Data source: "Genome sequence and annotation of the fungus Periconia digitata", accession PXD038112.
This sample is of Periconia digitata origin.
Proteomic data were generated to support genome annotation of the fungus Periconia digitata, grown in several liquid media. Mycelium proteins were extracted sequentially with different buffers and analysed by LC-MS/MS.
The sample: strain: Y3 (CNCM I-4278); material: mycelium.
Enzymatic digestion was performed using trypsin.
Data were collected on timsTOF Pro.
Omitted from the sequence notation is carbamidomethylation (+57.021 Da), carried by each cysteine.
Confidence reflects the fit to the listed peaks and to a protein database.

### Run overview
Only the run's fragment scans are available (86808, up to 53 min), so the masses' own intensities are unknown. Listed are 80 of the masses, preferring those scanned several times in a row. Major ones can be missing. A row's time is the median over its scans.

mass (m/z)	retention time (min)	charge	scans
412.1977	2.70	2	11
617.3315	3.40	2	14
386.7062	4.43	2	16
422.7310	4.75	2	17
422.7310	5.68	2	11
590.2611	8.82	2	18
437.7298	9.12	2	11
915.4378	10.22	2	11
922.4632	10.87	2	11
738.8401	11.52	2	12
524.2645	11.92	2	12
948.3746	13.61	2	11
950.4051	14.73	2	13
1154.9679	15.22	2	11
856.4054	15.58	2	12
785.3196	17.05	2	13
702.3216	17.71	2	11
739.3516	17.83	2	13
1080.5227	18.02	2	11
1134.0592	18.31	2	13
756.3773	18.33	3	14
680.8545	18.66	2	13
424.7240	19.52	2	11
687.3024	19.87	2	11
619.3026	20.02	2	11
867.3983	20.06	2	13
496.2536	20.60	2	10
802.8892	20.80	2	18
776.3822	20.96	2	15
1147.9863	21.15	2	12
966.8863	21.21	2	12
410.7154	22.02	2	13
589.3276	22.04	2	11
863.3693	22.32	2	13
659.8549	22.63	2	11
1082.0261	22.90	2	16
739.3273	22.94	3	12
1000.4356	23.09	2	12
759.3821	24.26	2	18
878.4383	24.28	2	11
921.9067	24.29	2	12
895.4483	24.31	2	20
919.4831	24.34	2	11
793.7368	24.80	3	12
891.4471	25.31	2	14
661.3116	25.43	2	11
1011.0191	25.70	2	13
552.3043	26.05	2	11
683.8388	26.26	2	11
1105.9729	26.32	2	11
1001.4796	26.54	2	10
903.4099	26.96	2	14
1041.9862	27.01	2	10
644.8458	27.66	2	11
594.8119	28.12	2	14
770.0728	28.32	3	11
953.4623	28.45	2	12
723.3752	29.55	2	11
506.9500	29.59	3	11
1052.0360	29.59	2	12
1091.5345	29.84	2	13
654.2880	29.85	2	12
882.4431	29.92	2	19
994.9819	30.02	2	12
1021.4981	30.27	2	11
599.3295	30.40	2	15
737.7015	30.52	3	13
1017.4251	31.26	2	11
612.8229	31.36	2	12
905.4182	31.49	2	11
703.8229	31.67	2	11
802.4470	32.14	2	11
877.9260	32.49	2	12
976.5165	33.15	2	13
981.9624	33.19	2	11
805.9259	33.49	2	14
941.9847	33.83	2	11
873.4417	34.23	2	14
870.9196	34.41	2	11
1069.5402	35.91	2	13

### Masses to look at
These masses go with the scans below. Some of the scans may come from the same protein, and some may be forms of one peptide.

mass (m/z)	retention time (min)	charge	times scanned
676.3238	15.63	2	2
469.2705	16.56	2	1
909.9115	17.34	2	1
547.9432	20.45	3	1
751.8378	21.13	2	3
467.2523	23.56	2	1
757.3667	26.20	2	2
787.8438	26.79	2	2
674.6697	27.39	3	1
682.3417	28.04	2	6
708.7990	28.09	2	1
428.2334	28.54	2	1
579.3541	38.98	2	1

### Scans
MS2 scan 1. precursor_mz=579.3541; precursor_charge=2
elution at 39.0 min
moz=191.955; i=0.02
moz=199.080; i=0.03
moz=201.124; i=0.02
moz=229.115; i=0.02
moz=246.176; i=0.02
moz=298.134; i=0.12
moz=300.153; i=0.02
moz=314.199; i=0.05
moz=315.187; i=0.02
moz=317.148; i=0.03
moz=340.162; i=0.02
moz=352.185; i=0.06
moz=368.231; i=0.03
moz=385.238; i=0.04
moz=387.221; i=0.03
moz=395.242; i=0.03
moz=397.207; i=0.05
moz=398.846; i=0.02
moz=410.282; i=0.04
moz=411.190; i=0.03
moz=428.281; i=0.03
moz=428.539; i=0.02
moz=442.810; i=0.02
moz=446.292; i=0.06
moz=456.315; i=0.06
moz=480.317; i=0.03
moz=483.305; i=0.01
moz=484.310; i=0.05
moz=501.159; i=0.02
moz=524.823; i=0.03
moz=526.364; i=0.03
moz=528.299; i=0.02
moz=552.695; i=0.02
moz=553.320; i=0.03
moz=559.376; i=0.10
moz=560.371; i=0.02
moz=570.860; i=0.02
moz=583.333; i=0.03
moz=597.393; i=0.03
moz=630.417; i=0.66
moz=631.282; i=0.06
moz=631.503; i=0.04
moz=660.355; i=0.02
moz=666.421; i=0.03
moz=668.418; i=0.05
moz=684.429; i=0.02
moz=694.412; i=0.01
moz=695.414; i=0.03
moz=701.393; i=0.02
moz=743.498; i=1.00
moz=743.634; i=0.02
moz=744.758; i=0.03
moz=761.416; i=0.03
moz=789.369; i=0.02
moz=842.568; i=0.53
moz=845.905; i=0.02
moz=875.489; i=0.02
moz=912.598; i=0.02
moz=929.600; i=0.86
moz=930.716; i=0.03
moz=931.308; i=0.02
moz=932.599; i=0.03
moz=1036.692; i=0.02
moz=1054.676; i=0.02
Suggested sequence: DLSVIALSIVK
Probability correct: 0.99
Source protein: 40S ribosomal protein S6 (PDIGIT_LOCUS12366, A0A9W4XSN9)
What each peak is:
* 246.18 = y2 +VK
* 446.29 = y4 +SI
* 559.38 = y5 +L
* 630.42 = y6 +A
* 743.50 = y7 +I
* 842.57 = y8 +V
* 929.60 = y9 +S
* 229.12 = b2 +DL
* 528.30 = b5 +SVI
* 428.28 = y4-H2O
* 298.13 = b3-H2O
* 397.21 = b4-H2O
* 694.41 = b7-H2O
* 201.12 = a2

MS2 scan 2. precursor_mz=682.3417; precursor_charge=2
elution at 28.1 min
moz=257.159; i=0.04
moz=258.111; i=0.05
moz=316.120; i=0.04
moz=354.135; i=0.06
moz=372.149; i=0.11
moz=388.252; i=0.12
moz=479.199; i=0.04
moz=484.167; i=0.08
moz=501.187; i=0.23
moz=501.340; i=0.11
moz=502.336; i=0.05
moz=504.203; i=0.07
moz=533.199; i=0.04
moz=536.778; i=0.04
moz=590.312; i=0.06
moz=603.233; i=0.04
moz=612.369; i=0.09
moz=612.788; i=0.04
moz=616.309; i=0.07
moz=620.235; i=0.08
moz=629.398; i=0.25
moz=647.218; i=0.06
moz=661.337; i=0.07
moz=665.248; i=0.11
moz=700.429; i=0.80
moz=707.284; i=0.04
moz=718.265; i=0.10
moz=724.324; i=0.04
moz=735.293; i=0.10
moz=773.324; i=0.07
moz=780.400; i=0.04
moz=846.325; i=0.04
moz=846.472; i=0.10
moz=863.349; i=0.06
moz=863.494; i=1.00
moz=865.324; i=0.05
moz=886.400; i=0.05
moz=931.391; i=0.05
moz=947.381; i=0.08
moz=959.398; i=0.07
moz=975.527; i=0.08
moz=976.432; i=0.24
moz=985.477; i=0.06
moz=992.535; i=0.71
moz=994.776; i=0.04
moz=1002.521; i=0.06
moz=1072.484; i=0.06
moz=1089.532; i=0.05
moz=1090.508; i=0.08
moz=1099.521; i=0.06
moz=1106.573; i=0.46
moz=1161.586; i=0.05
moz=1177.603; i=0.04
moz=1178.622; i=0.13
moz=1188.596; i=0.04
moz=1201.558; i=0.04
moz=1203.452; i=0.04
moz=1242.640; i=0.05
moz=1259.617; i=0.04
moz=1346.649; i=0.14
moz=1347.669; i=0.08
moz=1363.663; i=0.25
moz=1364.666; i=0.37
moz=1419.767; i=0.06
Suggested sequence: DAANEYAQILQK
Probability correct: 0.99
Source protein: 40S ribosomal protein S6 (PDIGIT_LOCUS12366, A0A9W4XSN9)
What each peak is:
* 388.25 = y3 +LQK
* 501.34 = y4 +I
* 629.40 = y5 +Q
* 700.43 = y6 +A
* 863.49 = y7 +Y
* 992.54 = y8 +E
* 1106.57 = y9 +N
* 1177.60 = y10 +A
* 258.11 = b3 +DAA
* 372.15 = b4 +N
* 501.19 = b5 +E
* 735.29 = b7 +YA
* 863.35 = b8 +Q
* 976.43 = b9 +I
* 1089.53 = b10 +L
* 257.16 = y2-H2O
* 612.37 = y5-NH3
* 846.47 = y7-NH3
* 975.53 = y8-NH3
* 616.31 = y11-NH3 2+
* 354.14 = b4-H2O
* 484.17 = b5-NH3
* 647.22 = b6-NH3
* 718.27 = b7-NH3
* 846.33 = b8-NH3
* 959.40 = b9-NH3
* 1072.48 = b10-NH3

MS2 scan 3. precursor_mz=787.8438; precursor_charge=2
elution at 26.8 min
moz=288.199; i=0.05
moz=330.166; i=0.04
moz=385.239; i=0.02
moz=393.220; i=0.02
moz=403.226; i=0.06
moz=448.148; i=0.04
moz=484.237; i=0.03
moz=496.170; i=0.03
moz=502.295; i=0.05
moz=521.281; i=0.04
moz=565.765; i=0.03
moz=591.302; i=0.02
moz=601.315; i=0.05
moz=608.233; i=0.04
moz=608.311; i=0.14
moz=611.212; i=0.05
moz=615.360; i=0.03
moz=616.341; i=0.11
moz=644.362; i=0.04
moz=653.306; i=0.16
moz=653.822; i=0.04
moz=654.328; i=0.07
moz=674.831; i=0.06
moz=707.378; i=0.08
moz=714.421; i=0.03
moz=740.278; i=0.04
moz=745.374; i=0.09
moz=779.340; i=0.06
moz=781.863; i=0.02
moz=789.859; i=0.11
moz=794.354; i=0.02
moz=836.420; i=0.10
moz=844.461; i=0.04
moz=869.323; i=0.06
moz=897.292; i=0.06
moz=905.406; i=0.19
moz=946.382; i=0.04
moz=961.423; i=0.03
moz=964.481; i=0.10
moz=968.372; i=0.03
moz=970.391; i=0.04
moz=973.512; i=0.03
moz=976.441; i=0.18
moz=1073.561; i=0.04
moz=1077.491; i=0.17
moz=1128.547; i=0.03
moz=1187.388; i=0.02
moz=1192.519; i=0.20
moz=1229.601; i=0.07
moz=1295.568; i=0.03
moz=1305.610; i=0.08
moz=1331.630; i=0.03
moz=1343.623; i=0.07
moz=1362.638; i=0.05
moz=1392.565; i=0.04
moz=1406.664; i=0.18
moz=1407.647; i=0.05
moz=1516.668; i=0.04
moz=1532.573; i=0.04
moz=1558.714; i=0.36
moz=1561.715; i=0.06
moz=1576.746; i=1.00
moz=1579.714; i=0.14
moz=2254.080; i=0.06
Suggested sequence: ACDTYQEVSQAFR
Probability correct: 0.90
Source protein: Ubiquitin interaction motif protein (PDIGIT_LOCUS6448, A0A9W4XLZ1)
What each peak is:
* 393.22 = y3 +AFR
* 521.28 = y4 +Q
* 608.31 = y5 +S
* 707.38 = y6 +V
* 836.42 = y7 +E
* 964.48 = y8 +Q
* 1343.62 = y11 +DTY
* 448.15 = b4
* 611.21 = b5 +Y
* 779.34 = prec-NH3 2+

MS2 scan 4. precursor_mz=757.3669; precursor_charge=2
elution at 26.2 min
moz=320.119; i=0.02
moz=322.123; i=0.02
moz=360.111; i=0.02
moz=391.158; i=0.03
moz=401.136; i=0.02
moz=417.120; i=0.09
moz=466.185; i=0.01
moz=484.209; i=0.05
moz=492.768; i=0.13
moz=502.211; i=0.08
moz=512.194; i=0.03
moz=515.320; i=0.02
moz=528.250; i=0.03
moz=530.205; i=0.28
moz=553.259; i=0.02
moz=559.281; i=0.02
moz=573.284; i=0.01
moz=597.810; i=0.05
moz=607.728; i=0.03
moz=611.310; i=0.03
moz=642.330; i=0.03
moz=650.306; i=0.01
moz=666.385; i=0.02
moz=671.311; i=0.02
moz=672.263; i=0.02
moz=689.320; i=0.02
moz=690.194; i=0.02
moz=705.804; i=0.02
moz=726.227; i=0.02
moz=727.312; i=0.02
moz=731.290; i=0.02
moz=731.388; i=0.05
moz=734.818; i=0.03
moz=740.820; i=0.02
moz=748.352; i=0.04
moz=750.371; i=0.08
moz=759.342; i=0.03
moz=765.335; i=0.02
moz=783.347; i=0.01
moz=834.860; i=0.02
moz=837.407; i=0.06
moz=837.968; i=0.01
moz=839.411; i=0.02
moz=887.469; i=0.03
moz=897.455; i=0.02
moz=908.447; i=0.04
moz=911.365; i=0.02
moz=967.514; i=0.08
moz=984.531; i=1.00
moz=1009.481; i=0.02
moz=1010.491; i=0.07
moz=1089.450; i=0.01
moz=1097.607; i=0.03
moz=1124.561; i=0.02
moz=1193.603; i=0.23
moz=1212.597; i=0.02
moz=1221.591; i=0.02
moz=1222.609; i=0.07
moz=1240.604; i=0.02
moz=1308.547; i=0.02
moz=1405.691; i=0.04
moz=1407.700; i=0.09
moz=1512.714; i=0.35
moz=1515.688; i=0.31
Suggested sequence: GDEDIPGVTDTVAPK
Probability correct: 0.90
Source protein: 40S ribosomal protein S6 (PDIGIT_LOCUS12366, A0A9W4XSN9)
What each peak is:
* 515.32 = y5
* 731.39 = y7 +TD
* 887.47 = y9 +GV
* 984.53 = y10 +P
* 492.77 = y10 2+
* 1097.61 = y11 +I
* 417.12 = b4
* 530.21 = b5 +I
* 783.35 = b8 +PGV
* 967.51 = y10-NH3
* 597.81 = y12-H2O 2+
* 512.19 = b5-H2O
* 765.34 = b8-H2O
* 502.21 = a5
* 748.35 = prec-H2O 2+

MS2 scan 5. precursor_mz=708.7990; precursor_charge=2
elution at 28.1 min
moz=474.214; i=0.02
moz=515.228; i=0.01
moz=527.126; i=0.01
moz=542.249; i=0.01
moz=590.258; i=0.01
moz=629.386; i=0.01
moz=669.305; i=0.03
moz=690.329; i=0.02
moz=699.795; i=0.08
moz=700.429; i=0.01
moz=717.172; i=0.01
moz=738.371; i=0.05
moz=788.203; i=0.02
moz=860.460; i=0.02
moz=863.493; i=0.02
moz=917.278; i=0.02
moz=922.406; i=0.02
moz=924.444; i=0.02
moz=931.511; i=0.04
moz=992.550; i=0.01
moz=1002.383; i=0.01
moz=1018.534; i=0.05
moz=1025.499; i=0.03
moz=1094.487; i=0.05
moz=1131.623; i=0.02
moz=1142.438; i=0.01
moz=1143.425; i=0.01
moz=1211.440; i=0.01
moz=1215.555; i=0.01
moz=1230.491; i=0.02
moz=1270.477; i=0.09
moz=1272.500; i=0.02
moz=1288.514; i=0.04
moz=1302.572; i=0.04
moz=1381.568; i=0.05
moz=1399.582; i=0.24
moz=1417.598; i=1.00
Suggested sequence: DAANEYAQILQK plus an iron(III) ion in place of three protons (+52.911 Da), site not determined
Probability correct: 0.40
Other possibilities: another sequence or form (0.60)
Source protein: 40S ribosomal protein S6 (PDIGIT_LOCUS12366, A0A9W4XSN9), if the peptide is right
What each peak is:
* 629.39 = y5
* 700.43 = y6 +A
* 863.49 = y7 +Y
* 992.55 = y8 +E
* 717.17 = b6
* 788.20 = b7 +A
* 1142.44 = b10 +QIL
* 1270.48 = b11 +Q
* 699.80 = prec-H2O 2+

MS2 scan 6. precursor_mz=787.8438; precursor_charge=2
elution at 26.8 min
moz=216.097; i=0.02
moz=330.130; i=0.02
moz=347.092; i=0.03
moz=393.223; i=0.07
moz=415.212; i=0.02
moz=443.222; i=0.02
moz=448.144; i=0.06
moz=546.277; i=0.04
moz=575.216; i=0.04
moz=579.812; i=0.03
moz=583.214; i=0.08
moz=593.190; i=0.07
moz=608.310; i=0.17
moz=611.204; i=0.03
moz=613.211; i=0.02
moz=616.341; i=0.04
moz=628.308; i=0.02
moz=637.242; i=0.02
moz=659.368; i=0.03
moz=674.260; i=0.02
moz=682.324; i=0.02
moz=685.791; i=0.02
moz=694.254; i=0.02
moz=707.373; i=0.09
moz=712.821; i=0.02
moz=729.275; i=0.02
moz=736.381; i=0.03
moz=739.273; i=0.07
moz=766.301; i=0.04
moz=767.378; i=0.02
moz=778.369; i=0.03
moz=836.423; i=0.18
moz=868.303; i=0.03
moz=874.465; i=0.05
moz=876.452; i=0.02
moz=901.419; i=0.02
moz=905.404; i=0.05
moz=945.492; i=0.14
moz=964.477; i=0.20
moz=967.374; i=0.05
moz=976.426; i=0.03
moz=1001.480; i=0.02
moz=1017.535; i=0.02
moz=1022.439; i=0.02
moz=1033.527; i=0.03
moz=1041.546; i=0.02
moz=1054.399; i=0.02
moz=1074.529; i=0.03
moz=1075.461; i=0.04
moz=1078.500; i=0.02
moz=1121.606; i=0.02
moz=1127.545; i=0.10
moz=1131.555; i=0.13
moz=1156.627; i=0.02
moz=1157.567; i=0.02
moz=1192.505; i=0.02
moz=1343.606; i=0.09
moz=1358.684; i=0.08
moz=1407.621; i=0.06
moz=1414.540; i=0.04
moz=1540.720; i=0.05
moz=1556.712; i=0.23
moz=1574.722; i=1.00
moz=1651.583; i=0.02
Same precursor as scan 3 and at about the same time. The peaks in common include that scan's b4, b5, y3, y5, y6, y7, y8 and y11.
Suggested sequence: ACDTYQEVSQAFR
Probability correct: 0.99
Source protein: Ubiquitin interaction motif protein (PDIGIT_LOCUS6448, A0A9W4XLZ1)
What each peak is:
* 393.22 = y3 +AFR
* 608.31 = y5 +SQ
* 707.37 = y6 +V
* 836.42 = y7 +E
* 964.48 = y8 +Q
* 1127.55 = y9 +Y
* 1343.61 = y11 +DT
* 347.09 = b3 +ACD
* 448.14 = b4 +T
* 611.20 = b5 +Y
* 739.27 = b6 +Q
* 868.30 = b7 +E
* 967.37 = b8 +V
* 1054.40 = b9 +S
* 593.19 = b5-H2O
* 583.21 = a5

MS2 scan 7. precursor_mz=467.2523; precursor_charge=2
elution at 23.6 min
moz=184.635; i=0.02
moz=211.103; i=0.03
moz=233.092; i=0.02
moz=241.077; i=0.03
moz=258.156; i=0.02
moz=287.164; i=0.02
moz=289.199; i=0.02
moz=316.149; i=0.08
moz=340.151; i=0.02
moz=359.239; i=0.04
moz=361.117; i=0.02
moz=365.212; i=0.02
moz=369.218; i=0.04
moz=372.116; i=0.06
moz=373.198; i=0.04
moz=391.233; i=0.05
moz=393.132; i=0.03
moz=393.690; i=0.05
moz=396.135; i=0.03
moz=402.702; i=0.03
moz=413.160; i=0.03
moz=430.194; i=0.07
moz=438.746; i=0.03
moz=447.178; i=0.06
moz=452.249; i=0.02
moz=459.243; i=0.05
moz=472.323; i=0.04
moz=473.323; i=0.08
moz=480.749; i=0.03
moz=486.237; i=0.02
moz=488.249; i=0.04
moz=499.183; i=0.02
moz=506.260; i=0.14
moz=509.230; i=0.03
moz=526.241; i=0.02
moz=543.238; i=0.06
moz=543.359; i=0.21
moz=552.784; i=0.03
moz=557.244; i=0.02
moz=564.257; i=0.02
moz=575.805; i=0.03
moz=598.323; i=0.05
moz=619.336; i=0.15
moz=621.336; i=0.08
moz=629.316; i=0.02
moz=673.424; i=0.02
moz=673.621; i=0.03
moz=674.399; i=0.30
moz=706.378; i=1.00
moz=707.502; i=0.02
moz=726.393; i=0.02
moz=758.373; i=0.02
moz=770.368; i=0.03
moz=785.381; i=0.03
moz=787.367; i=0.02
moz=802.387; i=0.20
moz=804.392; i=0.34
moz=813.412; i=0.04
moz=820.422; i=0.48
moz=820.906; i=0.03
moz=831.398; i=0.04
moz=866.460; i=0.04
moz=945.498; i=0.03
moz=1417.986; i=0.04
Suggested sequence: LNSLDMIK
Probability correct: 0.95
Source protein: Ubiquitin interaction motif protein (PDIGIT_LOCUS6448, A0A9W4XLZ1)
What each peak is:
* 391.23 = y3 +MIK
* 506.26 = y4 +D
* 619.34 = y5 +L
* 706.38 = y6 +S
* 820.42 = y7 +N
* 488.25 = y4-H2O
* 211.10 = b2-NH3
* 526.24 = b5-NH3
* 770.37 = b7-NH3
* 287.16 = a3
* 316.15 = int. SLD

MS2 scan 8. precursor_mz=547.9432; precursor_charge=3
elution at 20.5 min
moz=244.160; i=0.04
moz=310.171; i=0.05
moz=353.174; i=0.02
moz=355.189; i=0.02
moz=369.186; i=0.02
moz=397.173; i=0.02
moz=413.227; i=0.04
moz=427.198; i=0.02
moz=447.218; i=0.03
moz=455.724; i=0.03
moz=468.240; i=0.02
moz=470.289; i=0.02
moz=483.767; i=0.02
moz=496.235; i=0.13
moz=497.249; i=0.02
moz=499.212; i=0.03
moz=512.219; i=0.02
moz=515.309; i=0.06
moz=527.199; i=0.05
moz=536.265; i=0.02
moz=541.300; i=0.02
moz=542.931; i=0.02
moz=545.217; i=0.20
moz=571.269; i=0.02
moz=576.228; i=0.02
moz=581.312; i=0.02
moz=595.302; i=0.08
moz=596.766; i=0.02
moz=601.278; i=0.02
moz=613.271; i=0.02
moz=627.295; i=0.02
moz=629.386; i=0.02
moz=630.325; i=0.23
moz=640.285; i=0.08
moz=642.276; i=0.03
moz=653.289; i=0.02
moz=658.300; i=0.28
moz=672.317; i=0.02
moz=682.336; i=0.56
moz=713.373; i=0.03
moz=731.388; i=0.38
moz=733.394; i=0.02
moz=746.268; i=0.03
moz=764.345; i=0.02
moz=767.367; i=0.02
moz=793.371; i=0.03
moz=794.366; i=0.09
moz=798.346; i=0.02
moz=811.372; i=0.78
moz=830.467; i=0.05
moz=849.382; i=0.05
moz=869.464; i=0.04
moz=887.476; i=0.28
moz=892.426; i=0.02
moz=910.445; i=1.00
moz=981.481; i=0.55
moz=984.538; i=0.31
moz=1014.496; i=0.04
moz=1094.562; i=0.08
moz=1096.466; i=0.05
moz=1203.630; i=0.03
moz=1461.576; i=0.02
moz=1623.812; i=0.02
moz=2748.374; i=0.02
Compared with scan 4, the neutral mass is about 128.09 Da heavier. The peaks in common include that scan's y5, y7, y9 and y10. Shifted by that mass: scan 4's b4 to 545.22 (b5 here), b5 to 658.30 (b6 here).
Suggested sequence: KGDEDIPGVTDTVAPK
Probability correct: 0.90
Source protein: 40S ribosomal protein S6 (PDIGIT_LOCUS12366, A0A9W4XSN9)
What each peak is:
* 244.16 = y2 +PK
* 515.31 = y5 +TVA
* 731.39 = y7 +TD
* 887.48 = y9 +GV
* 984.54 = y10 +P
* 545.22 = b5
* 658.30 = b6 +I
* 713.37 = y7-H2O
* 869.46 = y9-H2O
* 483.77 = y10-H2O 2+
* 640.29 = b6-H2O
* 794.37 = b8-H2O
* 447.22 = b9-H2O 2+
* 571.27 = int. PGVTDT
Likely also present: IAVESVADYK, charge 2, m/z 547.78; its peaks: y4 496.24, y5 595.30, y6 682.34, y8 910.45, y9 981.48

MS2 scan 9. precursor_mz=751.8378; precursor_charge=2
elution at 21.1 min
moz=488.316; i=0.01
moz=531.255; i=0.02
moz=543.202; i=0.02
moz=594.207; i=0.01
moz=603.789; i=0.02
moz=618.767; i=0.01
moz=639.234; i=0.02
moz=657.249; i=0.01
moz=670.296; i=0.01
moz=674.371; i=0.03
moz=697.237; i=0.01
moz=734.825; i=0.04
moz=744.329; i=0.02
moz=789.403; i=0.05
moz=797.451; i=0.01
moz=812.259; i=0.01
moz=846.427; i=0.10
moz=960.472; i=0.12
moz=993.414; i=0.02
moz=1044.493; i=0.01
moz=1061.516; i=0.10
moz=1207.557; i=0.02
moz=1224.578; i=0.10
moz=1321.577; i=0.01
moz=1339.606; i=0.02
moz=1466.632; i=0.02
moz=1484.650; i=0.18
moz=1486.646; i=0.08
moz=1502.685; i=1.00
Suggested sequence: YDYTNGDDATIVR
Probability correct: 0.99
Source protein: Ubiquitin interaction motif protein (PDIGIT_LOCUS6448, A0A9W4XLZ1)
What each peak is:
* 488.32 = y4
* 674.37 = y6 +DA
* 789.40 = y7 +D
* 846.43 = y8 +G
* 960.47 = y9 +N
* 1061.52 = y10 +T
* 531.26 = y10 2+
* 1224.58 = y11 +Y
* 1339.61 = y12 +D
* 670.30 = y12 2+
* 543.20 = b4
* 657.25 = b5 +N
* 1044.49 = y10-NH3
* 1207.56 = y11-NH3
* 603.79 = y11-H2O 2+
* 1321.58 = y12-H2O
* 639.23 = b5-H2O
* 697.24 = b6-NH3
* 812.26 = b7-NH3

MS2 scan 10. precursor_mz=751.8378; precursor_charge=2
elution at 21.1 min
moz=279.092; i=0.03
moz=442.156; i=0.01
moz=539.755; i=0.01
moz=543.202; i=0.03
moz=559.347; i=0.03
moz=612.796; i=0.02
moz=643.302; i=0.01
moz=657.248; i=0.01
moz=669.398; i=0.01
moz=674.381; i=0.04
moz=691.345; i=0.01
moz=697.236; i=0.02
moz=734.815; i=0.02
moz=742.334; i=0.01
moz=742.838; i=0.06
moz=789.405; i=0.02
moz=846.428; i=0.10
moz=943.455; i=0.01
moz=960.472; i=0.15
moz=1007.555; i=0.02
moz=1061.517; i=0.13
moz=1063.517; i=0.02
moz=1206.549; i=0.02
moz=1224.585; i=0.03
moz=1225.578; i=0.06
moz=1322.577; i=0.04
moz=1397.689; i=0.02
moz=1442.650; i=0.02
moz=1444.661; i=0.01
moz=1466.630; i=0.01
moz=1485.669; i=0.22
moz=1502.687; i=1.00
Same precursor as scan 9 and at about the same time. Recurring here: that scan's b4, b5, y6, y7, y8, y9, y10 and y11.
Suggested sequence: YDYTNGDDATIVR
Probability correct: 0.99
Source protein: Ubiquitin interaction motif protein (PDIGIT_LOCUS6448, A0A9W4XLZ1)
What each peak is:
* 559.35 = y5
* 674.38 = y6 +D
* 789.41 = y7 +D
* 846.43 = y8 +G
* 960.47 = y9 +N
* 1061.52 = y10 +T
* 1224.59 = y11 +Y
* 612.80 = y11 2+
* 279.09 = b2 +YD
* 442.16 = b3 +Y
* 543.20 = b4 +T
* 657.25 = b5 +N
* 943.46 = y9-NH3
* 1206.55 = y11-H2O
* 1322.58 = y12-NH3
* 697.24 = b6-NH3
* 742.84 = prec-H2O 2+

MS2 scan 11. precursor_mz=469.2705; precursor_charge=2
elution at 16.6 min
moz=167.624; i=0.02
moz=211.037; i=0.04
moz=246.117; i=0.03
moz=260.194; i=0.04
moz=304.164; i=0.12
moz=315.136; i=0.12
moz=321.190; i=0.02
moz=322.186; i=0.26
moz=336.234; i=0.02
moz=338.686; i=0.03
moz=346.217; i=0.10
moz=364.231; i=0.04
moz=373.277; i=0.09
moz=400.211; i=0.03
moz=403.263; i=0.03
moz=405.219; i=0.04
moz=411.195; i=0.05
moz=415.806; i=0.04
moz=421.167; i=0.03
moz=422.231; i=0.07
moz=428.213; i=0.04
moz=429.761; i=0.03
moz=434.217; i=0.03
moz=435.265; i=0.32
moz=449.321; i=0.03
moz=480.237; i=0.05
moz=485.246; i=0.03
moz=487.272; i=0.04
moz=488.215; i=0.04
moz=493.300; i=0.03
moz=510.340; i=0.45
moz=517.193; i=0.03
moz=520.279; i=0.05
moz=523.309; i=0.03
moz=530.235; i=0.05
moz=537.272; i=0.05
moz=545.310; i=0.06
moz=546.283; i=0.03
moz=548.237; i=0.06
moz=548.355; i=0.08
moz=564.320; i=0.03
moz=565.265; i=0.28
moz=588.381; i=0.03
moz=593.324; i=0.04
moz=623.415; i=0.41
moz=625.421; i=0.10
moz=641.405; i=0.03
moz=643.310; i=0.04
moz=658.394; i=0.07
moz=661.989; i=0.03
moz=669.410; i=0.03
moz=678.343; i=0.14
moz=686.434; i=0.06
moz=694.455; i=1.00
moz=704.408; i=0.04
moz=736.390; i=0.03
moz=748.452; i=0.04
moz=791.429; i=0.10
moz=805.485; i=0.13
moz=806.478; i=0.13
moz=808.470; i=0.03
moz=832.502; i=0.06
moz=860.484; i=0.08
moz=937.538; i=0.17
Suggested sequence: DQAIHILK
Probability correct: 0.99
Source protein: Ubiquitin interaction motif protein (PDIGIT_LOCUS6448, A0A9W4XLZ1)
What each peak is:
* 260.19 = y2 +LK
* 373.28 = y3 +I
* 510.34 = y4 +H
* 623.42 = y5 +I
* 694.46 = y6 +A
* 428.21 = b4
* 565.27 = b5 +H
* 678.34 = b6 +I
* 791.43 = b7 +L
* 493.30 = y4-NH3
* 805.49 = y7-NH3
* 548.24 = b5-NH3
* 537.27 = a5
* 937.54 = prec
* 322.19 = int. AIH
* 364.23 = int. IHI
* 435.27 = int. AIHI

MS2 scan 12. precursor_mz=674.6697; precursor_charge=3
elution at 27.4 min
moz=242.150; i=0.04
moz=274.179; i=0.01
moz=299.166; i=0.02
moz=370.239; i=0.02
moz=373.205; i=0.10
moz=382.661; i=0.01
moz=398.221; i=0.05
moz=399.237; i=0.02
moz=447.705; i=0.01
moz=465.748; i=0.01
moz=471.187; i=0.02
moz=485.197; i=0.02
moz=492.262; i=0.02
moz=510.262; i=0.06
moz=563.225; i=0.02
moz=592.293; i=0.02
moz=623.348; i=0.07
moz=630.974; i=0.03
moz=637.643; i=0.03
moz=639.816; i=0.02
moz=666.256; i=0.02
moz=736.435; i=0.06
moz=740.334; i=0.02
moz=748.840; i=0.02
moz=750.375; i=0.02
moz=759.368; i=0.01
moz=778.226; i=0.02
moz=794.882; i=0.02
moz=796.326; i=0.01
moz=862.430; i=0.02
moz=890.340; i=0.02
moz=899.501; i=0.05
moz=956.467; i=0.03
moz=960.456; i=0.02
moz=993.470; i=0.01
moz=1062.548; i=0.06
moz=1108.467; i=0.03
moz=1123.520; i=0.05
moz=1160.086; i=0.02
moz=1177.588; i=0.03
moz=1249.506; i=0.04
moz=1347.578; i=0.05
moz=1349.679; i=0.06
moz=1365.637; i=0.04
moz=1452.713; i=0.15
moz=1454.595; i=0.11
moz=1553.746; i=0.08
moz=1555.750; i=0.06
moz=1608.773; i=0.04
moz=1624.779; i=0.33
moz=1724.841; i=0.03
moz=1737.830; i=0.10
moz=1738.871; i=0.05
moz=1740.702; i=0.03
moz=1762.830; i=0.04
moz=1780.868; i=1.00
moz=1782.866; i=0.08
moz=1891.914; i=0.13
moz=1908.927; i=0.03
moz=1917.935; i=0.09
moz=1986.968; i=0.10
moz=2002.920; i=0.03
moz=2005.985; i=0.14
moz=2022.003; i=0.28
Suggested sequence: LQGVATSSTDYYLLHPEK
Probability correct: 0.99
Source protein: Ubiquitin interaction motif protein (PDIGIT_LOCUS6448, A0A9W4XLZ1)
What each peak is:
* 373.21 = y3 +PEK
* 510.26 = y4 +H
* 623.35 = y5 +L
* 736.44 = y6 +L
* 899.50 = y7 +Y
* 1062.55 = y8 +Y
* 1177.59 = y9 +D
* 639.82 = y10 2+ +T
* 1452.71 = y12 +SS
* 1553.75 = y13 +T
* 1624.78 = y14 +A
* 862.43 = y15 2+ +V
* 1780.87 = y16 +G
* 1908.93 = y17 +Q
* 242.15 = b2 +LQ
* 299.17 = b3 +G
* 960.46 = b10
* 1123.52 = b11 +Y
* 492.26 = y4-H2O
* 1762.83 = y16-H2O
* 1891.91 = y17-NH3
* 2022.00 = prec

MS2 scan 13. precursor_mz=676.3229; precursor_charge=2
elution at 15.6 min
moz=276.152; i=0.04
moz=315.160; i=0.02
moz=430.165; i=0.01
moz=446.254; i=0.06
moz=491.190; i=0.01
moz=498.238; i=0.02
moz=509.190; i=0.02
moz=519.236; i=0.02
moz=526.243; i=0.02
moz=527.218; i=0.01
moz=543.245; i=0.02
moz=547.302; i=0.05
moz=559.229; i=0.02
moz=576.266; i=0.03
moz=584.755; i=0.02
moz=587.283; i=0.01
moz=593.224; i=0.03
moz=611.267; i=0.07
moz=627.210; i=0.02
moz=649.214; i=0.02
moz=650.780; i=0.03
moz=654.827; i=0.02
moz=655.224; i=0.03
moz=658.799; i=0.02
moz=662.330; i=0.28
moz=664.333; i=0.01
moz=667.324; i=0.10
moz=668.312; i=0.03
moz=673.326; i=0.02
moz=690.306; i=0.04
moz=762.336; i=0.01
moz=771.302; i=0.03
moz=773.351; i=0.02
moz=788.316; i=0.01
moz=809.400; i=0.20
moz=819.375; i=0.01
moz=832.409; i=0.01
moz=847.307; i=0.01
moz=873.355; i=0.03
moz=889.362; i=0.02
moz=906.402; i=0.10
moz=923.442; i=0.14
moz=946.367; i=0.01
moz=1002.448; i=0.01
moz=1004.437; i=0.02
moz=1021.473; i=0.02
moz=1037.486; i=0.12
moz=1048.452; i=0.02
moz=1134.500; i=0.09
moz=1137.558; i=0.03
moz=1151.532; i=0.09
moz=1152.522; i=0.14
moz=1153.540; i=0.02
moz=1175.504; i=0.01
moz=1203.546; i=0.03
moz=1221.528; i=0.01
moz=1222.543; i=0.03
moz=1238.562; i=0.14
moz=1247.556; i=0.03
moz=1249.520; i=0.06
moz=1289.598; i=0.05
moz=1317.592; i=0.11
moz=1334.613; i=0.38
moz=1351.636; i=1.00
Suggested sequence: LSNNNFDTAVEK
Probability correct: 0.99
Source protein: Ubiquitin interaction motif protein (PDIGIT_LOCUS6448, A0A9W4XLZ1)
What each peak is:
* 276.15 = y2 +EK
* 446.25 = y4 +AV
* 547.30 = y5 +T
* 662.33 = y6 +D
* 809.40 = y7 +F
* 923.44 = y8 +N
* 1037.49 = y9 +N
* 519.24 = y9 2+
* 1151.53 = y10 +N
* 576.27 = y10 2+
* 1238.56 = y11 +S
* 315.16 = b3 +LSN
* 543.25 = b5 +NN
* 690.31 = b6 +F
* 906.40 = b8 +DT
* 1134.50 = y10-NH3
* 1221.53 = y11-NH3
* 611.27 = y11-NH3 2+
* 788.32 = b7-NH3
* 889.36 = b8-NH3
* 667.32 = prec-H2O 2+
* 1351.64 = prec
* 430.17 = int. SNNN

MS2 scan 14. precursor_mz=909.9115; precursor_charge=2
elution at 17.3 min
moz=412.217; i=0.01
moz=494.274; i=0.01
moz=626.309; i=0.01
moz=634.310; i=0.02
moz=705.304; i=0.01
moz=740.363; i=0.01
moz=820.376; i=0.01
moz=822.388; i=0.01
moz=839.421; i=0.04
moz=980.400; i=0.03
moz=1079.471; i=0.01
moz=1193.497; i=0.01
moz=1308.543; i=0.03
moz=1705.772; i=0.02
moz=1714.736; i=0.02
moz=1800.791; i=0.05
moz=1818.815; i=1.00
Suggested sequence: NPVTVDNVCADASANSGK
Probability correct: 0.90
Source protein: Ubiquitin interaction motif protein (PDIGIT_LOCUS6448, A0A9W4XLZ1)
What each peak is:
* 634.31 = y7
* 820.38 = y9 +AD
* 980.40 = y10 +C
* 1079.47 = y11 +V
* 1308.54 = y13 +DN
* 412.22 = b4
* 626.31 = b6 +VD
* 839.42 = b8 +NV
* 822.39 = b8-NH3
* 1818.82 = prec

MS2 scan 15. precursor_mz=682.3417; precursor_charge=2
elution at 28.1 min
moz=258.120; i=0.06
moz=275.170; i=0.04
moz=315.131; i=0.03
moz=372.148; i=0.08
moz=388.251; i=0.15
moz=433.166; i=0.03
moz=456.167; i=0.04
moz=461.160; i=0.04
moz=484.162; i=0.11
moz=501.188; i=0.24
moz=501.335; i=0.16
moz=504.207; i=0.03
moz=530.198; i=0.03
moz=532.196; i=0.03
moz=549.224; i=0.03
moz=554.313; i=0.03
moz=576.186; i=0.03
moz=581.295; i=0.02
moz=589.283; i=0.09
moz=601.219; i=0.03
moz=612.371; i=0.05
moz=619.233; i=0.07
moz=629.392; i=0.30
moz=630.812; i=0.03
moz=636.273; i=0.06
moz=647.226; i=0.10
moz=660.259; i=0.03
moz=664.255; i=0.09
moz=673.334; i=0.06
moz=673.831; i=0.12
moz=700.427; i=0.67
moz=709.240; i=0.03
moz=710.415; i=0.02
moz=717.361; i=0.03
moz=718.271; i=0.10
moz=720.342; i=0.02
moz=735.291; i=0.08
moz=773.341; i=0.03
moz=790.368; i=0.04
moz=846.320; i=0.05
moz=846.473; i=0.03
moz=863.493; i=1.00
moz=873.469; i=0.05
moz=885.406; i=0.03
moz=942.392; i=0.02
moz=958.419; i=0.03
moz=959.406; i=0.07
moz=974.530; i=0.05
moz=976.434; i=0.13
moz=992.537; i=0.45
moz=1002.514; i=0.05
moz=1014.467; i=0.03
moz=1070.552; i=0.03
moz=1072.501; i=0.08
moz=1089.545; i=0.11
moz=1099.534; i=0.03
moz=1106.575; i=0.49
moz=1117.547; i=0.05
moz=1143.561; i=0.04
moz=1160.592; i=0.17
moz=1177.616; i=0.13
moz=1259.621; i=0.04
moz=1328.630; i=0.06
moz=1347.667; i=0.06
The same precursor as scan 2 and at about the same time. The peaks in common include that scan's y3, y4, y5, y6, y7, y8, y9 and y10.
Suggested sequence: DAANEYAQILQK
Probability correct: 0.99
Source protein: 40S ribosomal protein S6 (PDIGIT_LOCUS12366, A0A9W4XSN9)
What each peak is:
* 275.17 = y2 +QK
* 388.25 = y3 +L
* 501.34 = y4 +I
* 629.39 = y5 +Q
* 700.43 = y6 +A
* 863.49 = y7 +Y
* 992.54 = y8 +E
* 1106.58 = y9 +N
* 1177.62 = y10 +A
* 372.15 = b4
* 501.19 = b5 +E
* 664.26 = b6 +Y
* 735.29 = b7 +A
* 976.43 = b9 +QI
* 612.37 = y5-NH3
* 846.47 = y7-NH3
* 974.53 = y8-H2O
* 1089.55 = y9-NH3
* 1160.59 = y10-NH3
* 484.16 = b5-NH3
* 647.23 = b6-NH3
* 718.27 = b7-NH3
* 846.32 = b8-NH3
* 958.42 = b9-H2O
* 959.41 = b9-NH3
* 1072.50 = b10-NH3
* 673.33 = prec-H2O 2+
* 673.83 = prec-NH3 2+

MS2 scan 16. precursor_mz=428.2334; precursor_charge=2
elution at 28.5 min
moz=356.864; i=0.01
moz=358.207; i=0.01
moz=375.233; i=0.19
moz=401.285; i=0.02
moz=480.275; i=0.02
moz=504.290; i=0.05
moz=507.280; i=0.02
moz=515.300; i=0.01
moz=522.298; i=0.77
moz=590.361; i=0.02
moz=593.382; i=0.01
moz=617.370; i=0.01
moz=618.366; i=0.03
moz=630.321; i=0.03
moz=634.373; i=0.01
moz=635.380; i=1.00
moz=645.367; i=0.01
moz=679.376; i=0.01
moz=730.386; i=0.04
Suggested sequence: GYIFSIR
Probability correct: 0.98
Source protein: 40S ribosomal protein S6 (PDIGIT_LOCUS12366, A0A9W4XSN9)
What each peak is:
* 375.23 = y3 +SIR
* 522.30 = y4 +F
* 635.38 = y5 +I
* 358.21 = y3-NH3
* 504.29 = y4-H2O
* 617.37 = y5-H2O
* 618.37 = y5-NH3

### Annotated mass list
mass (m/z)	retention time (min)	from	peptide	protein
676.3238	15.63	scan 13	LSNNNFDTAVEK	Ubiquitin interaction motif protein (A0A9W4XLZ1)
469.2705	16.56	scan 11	DQAIHILK	Ubiquitin interaction motif protein (A0A9W4XLZ1)
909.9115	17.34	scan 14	NPVTVDNVCADASANSGK	Ubiquitin interaction motif protein (A0A9W4XLZ1)
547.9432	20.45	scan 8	KGDEDIPGVTDTVAPK	40S ribosomal protein S6 (A0A9W4XSN9)
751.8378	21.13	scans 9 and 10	YDYTNGDDATIVR	Ubiquitin interaction motif protein (A0A9W4XLZ1)
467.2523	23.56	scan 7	LNSLDMIK	Ubiquitin interaction motif protein (A0A9W4XLZ1)
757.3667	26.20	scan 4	GDEDIPGVTDTVAPK	40S ribosomal protein S6 (A0A9W4XSN9)
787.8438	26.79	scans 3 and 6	ACDTYQEVSQAFR	Ubiquitin interaction motif protein (A0A9W4XLZ1)
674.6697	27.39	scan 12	LQGVATSSTDYYLLHPEK	Ubiquitin interaction motif protein (A0A9W4XLZ1)
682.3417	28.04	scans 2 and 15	DAANEYAQILQK	40S ribosomal protein S6 (A0A9W4XSN9)
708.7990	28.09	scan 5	DAANEYAQILQK with an iron(III) ion in place of three protons (+52.911 Da) (unlocalised) (only a guess)	40S ribosomal protein S6 (A0A9W4XSN9), if the peptide is right
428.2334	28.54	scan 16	GYIFSIR	40S ribosomal protein S6 (A0A9W4XSN9)
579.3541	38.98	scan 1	DLSVIALSIVK	40S ribosomal protein S6 (A0A9W4XSN9)

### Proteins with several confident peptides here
- Scans 1, 2, 4, 8, 15 and 16: 5 peptides of 40S ribosomal protein S6 (PDIGIT_LOCUS12366, A0A9W4XSN9). These scans cover residues 56-62, 114-140 and 215-226 of its 248 residues. Scan 5 may belong here too.
- Scans 3, 6, 7, 9, 10, 11, 12, 13 and 14: 7 peptides of Ubiquitin interaction motif protein (PDIGIT_LOCUS6448, A0A9W4XLZ1). These scans cover residues 23-42, 456-463, 508-520, 544-561 and 579-609 of its 834 residues.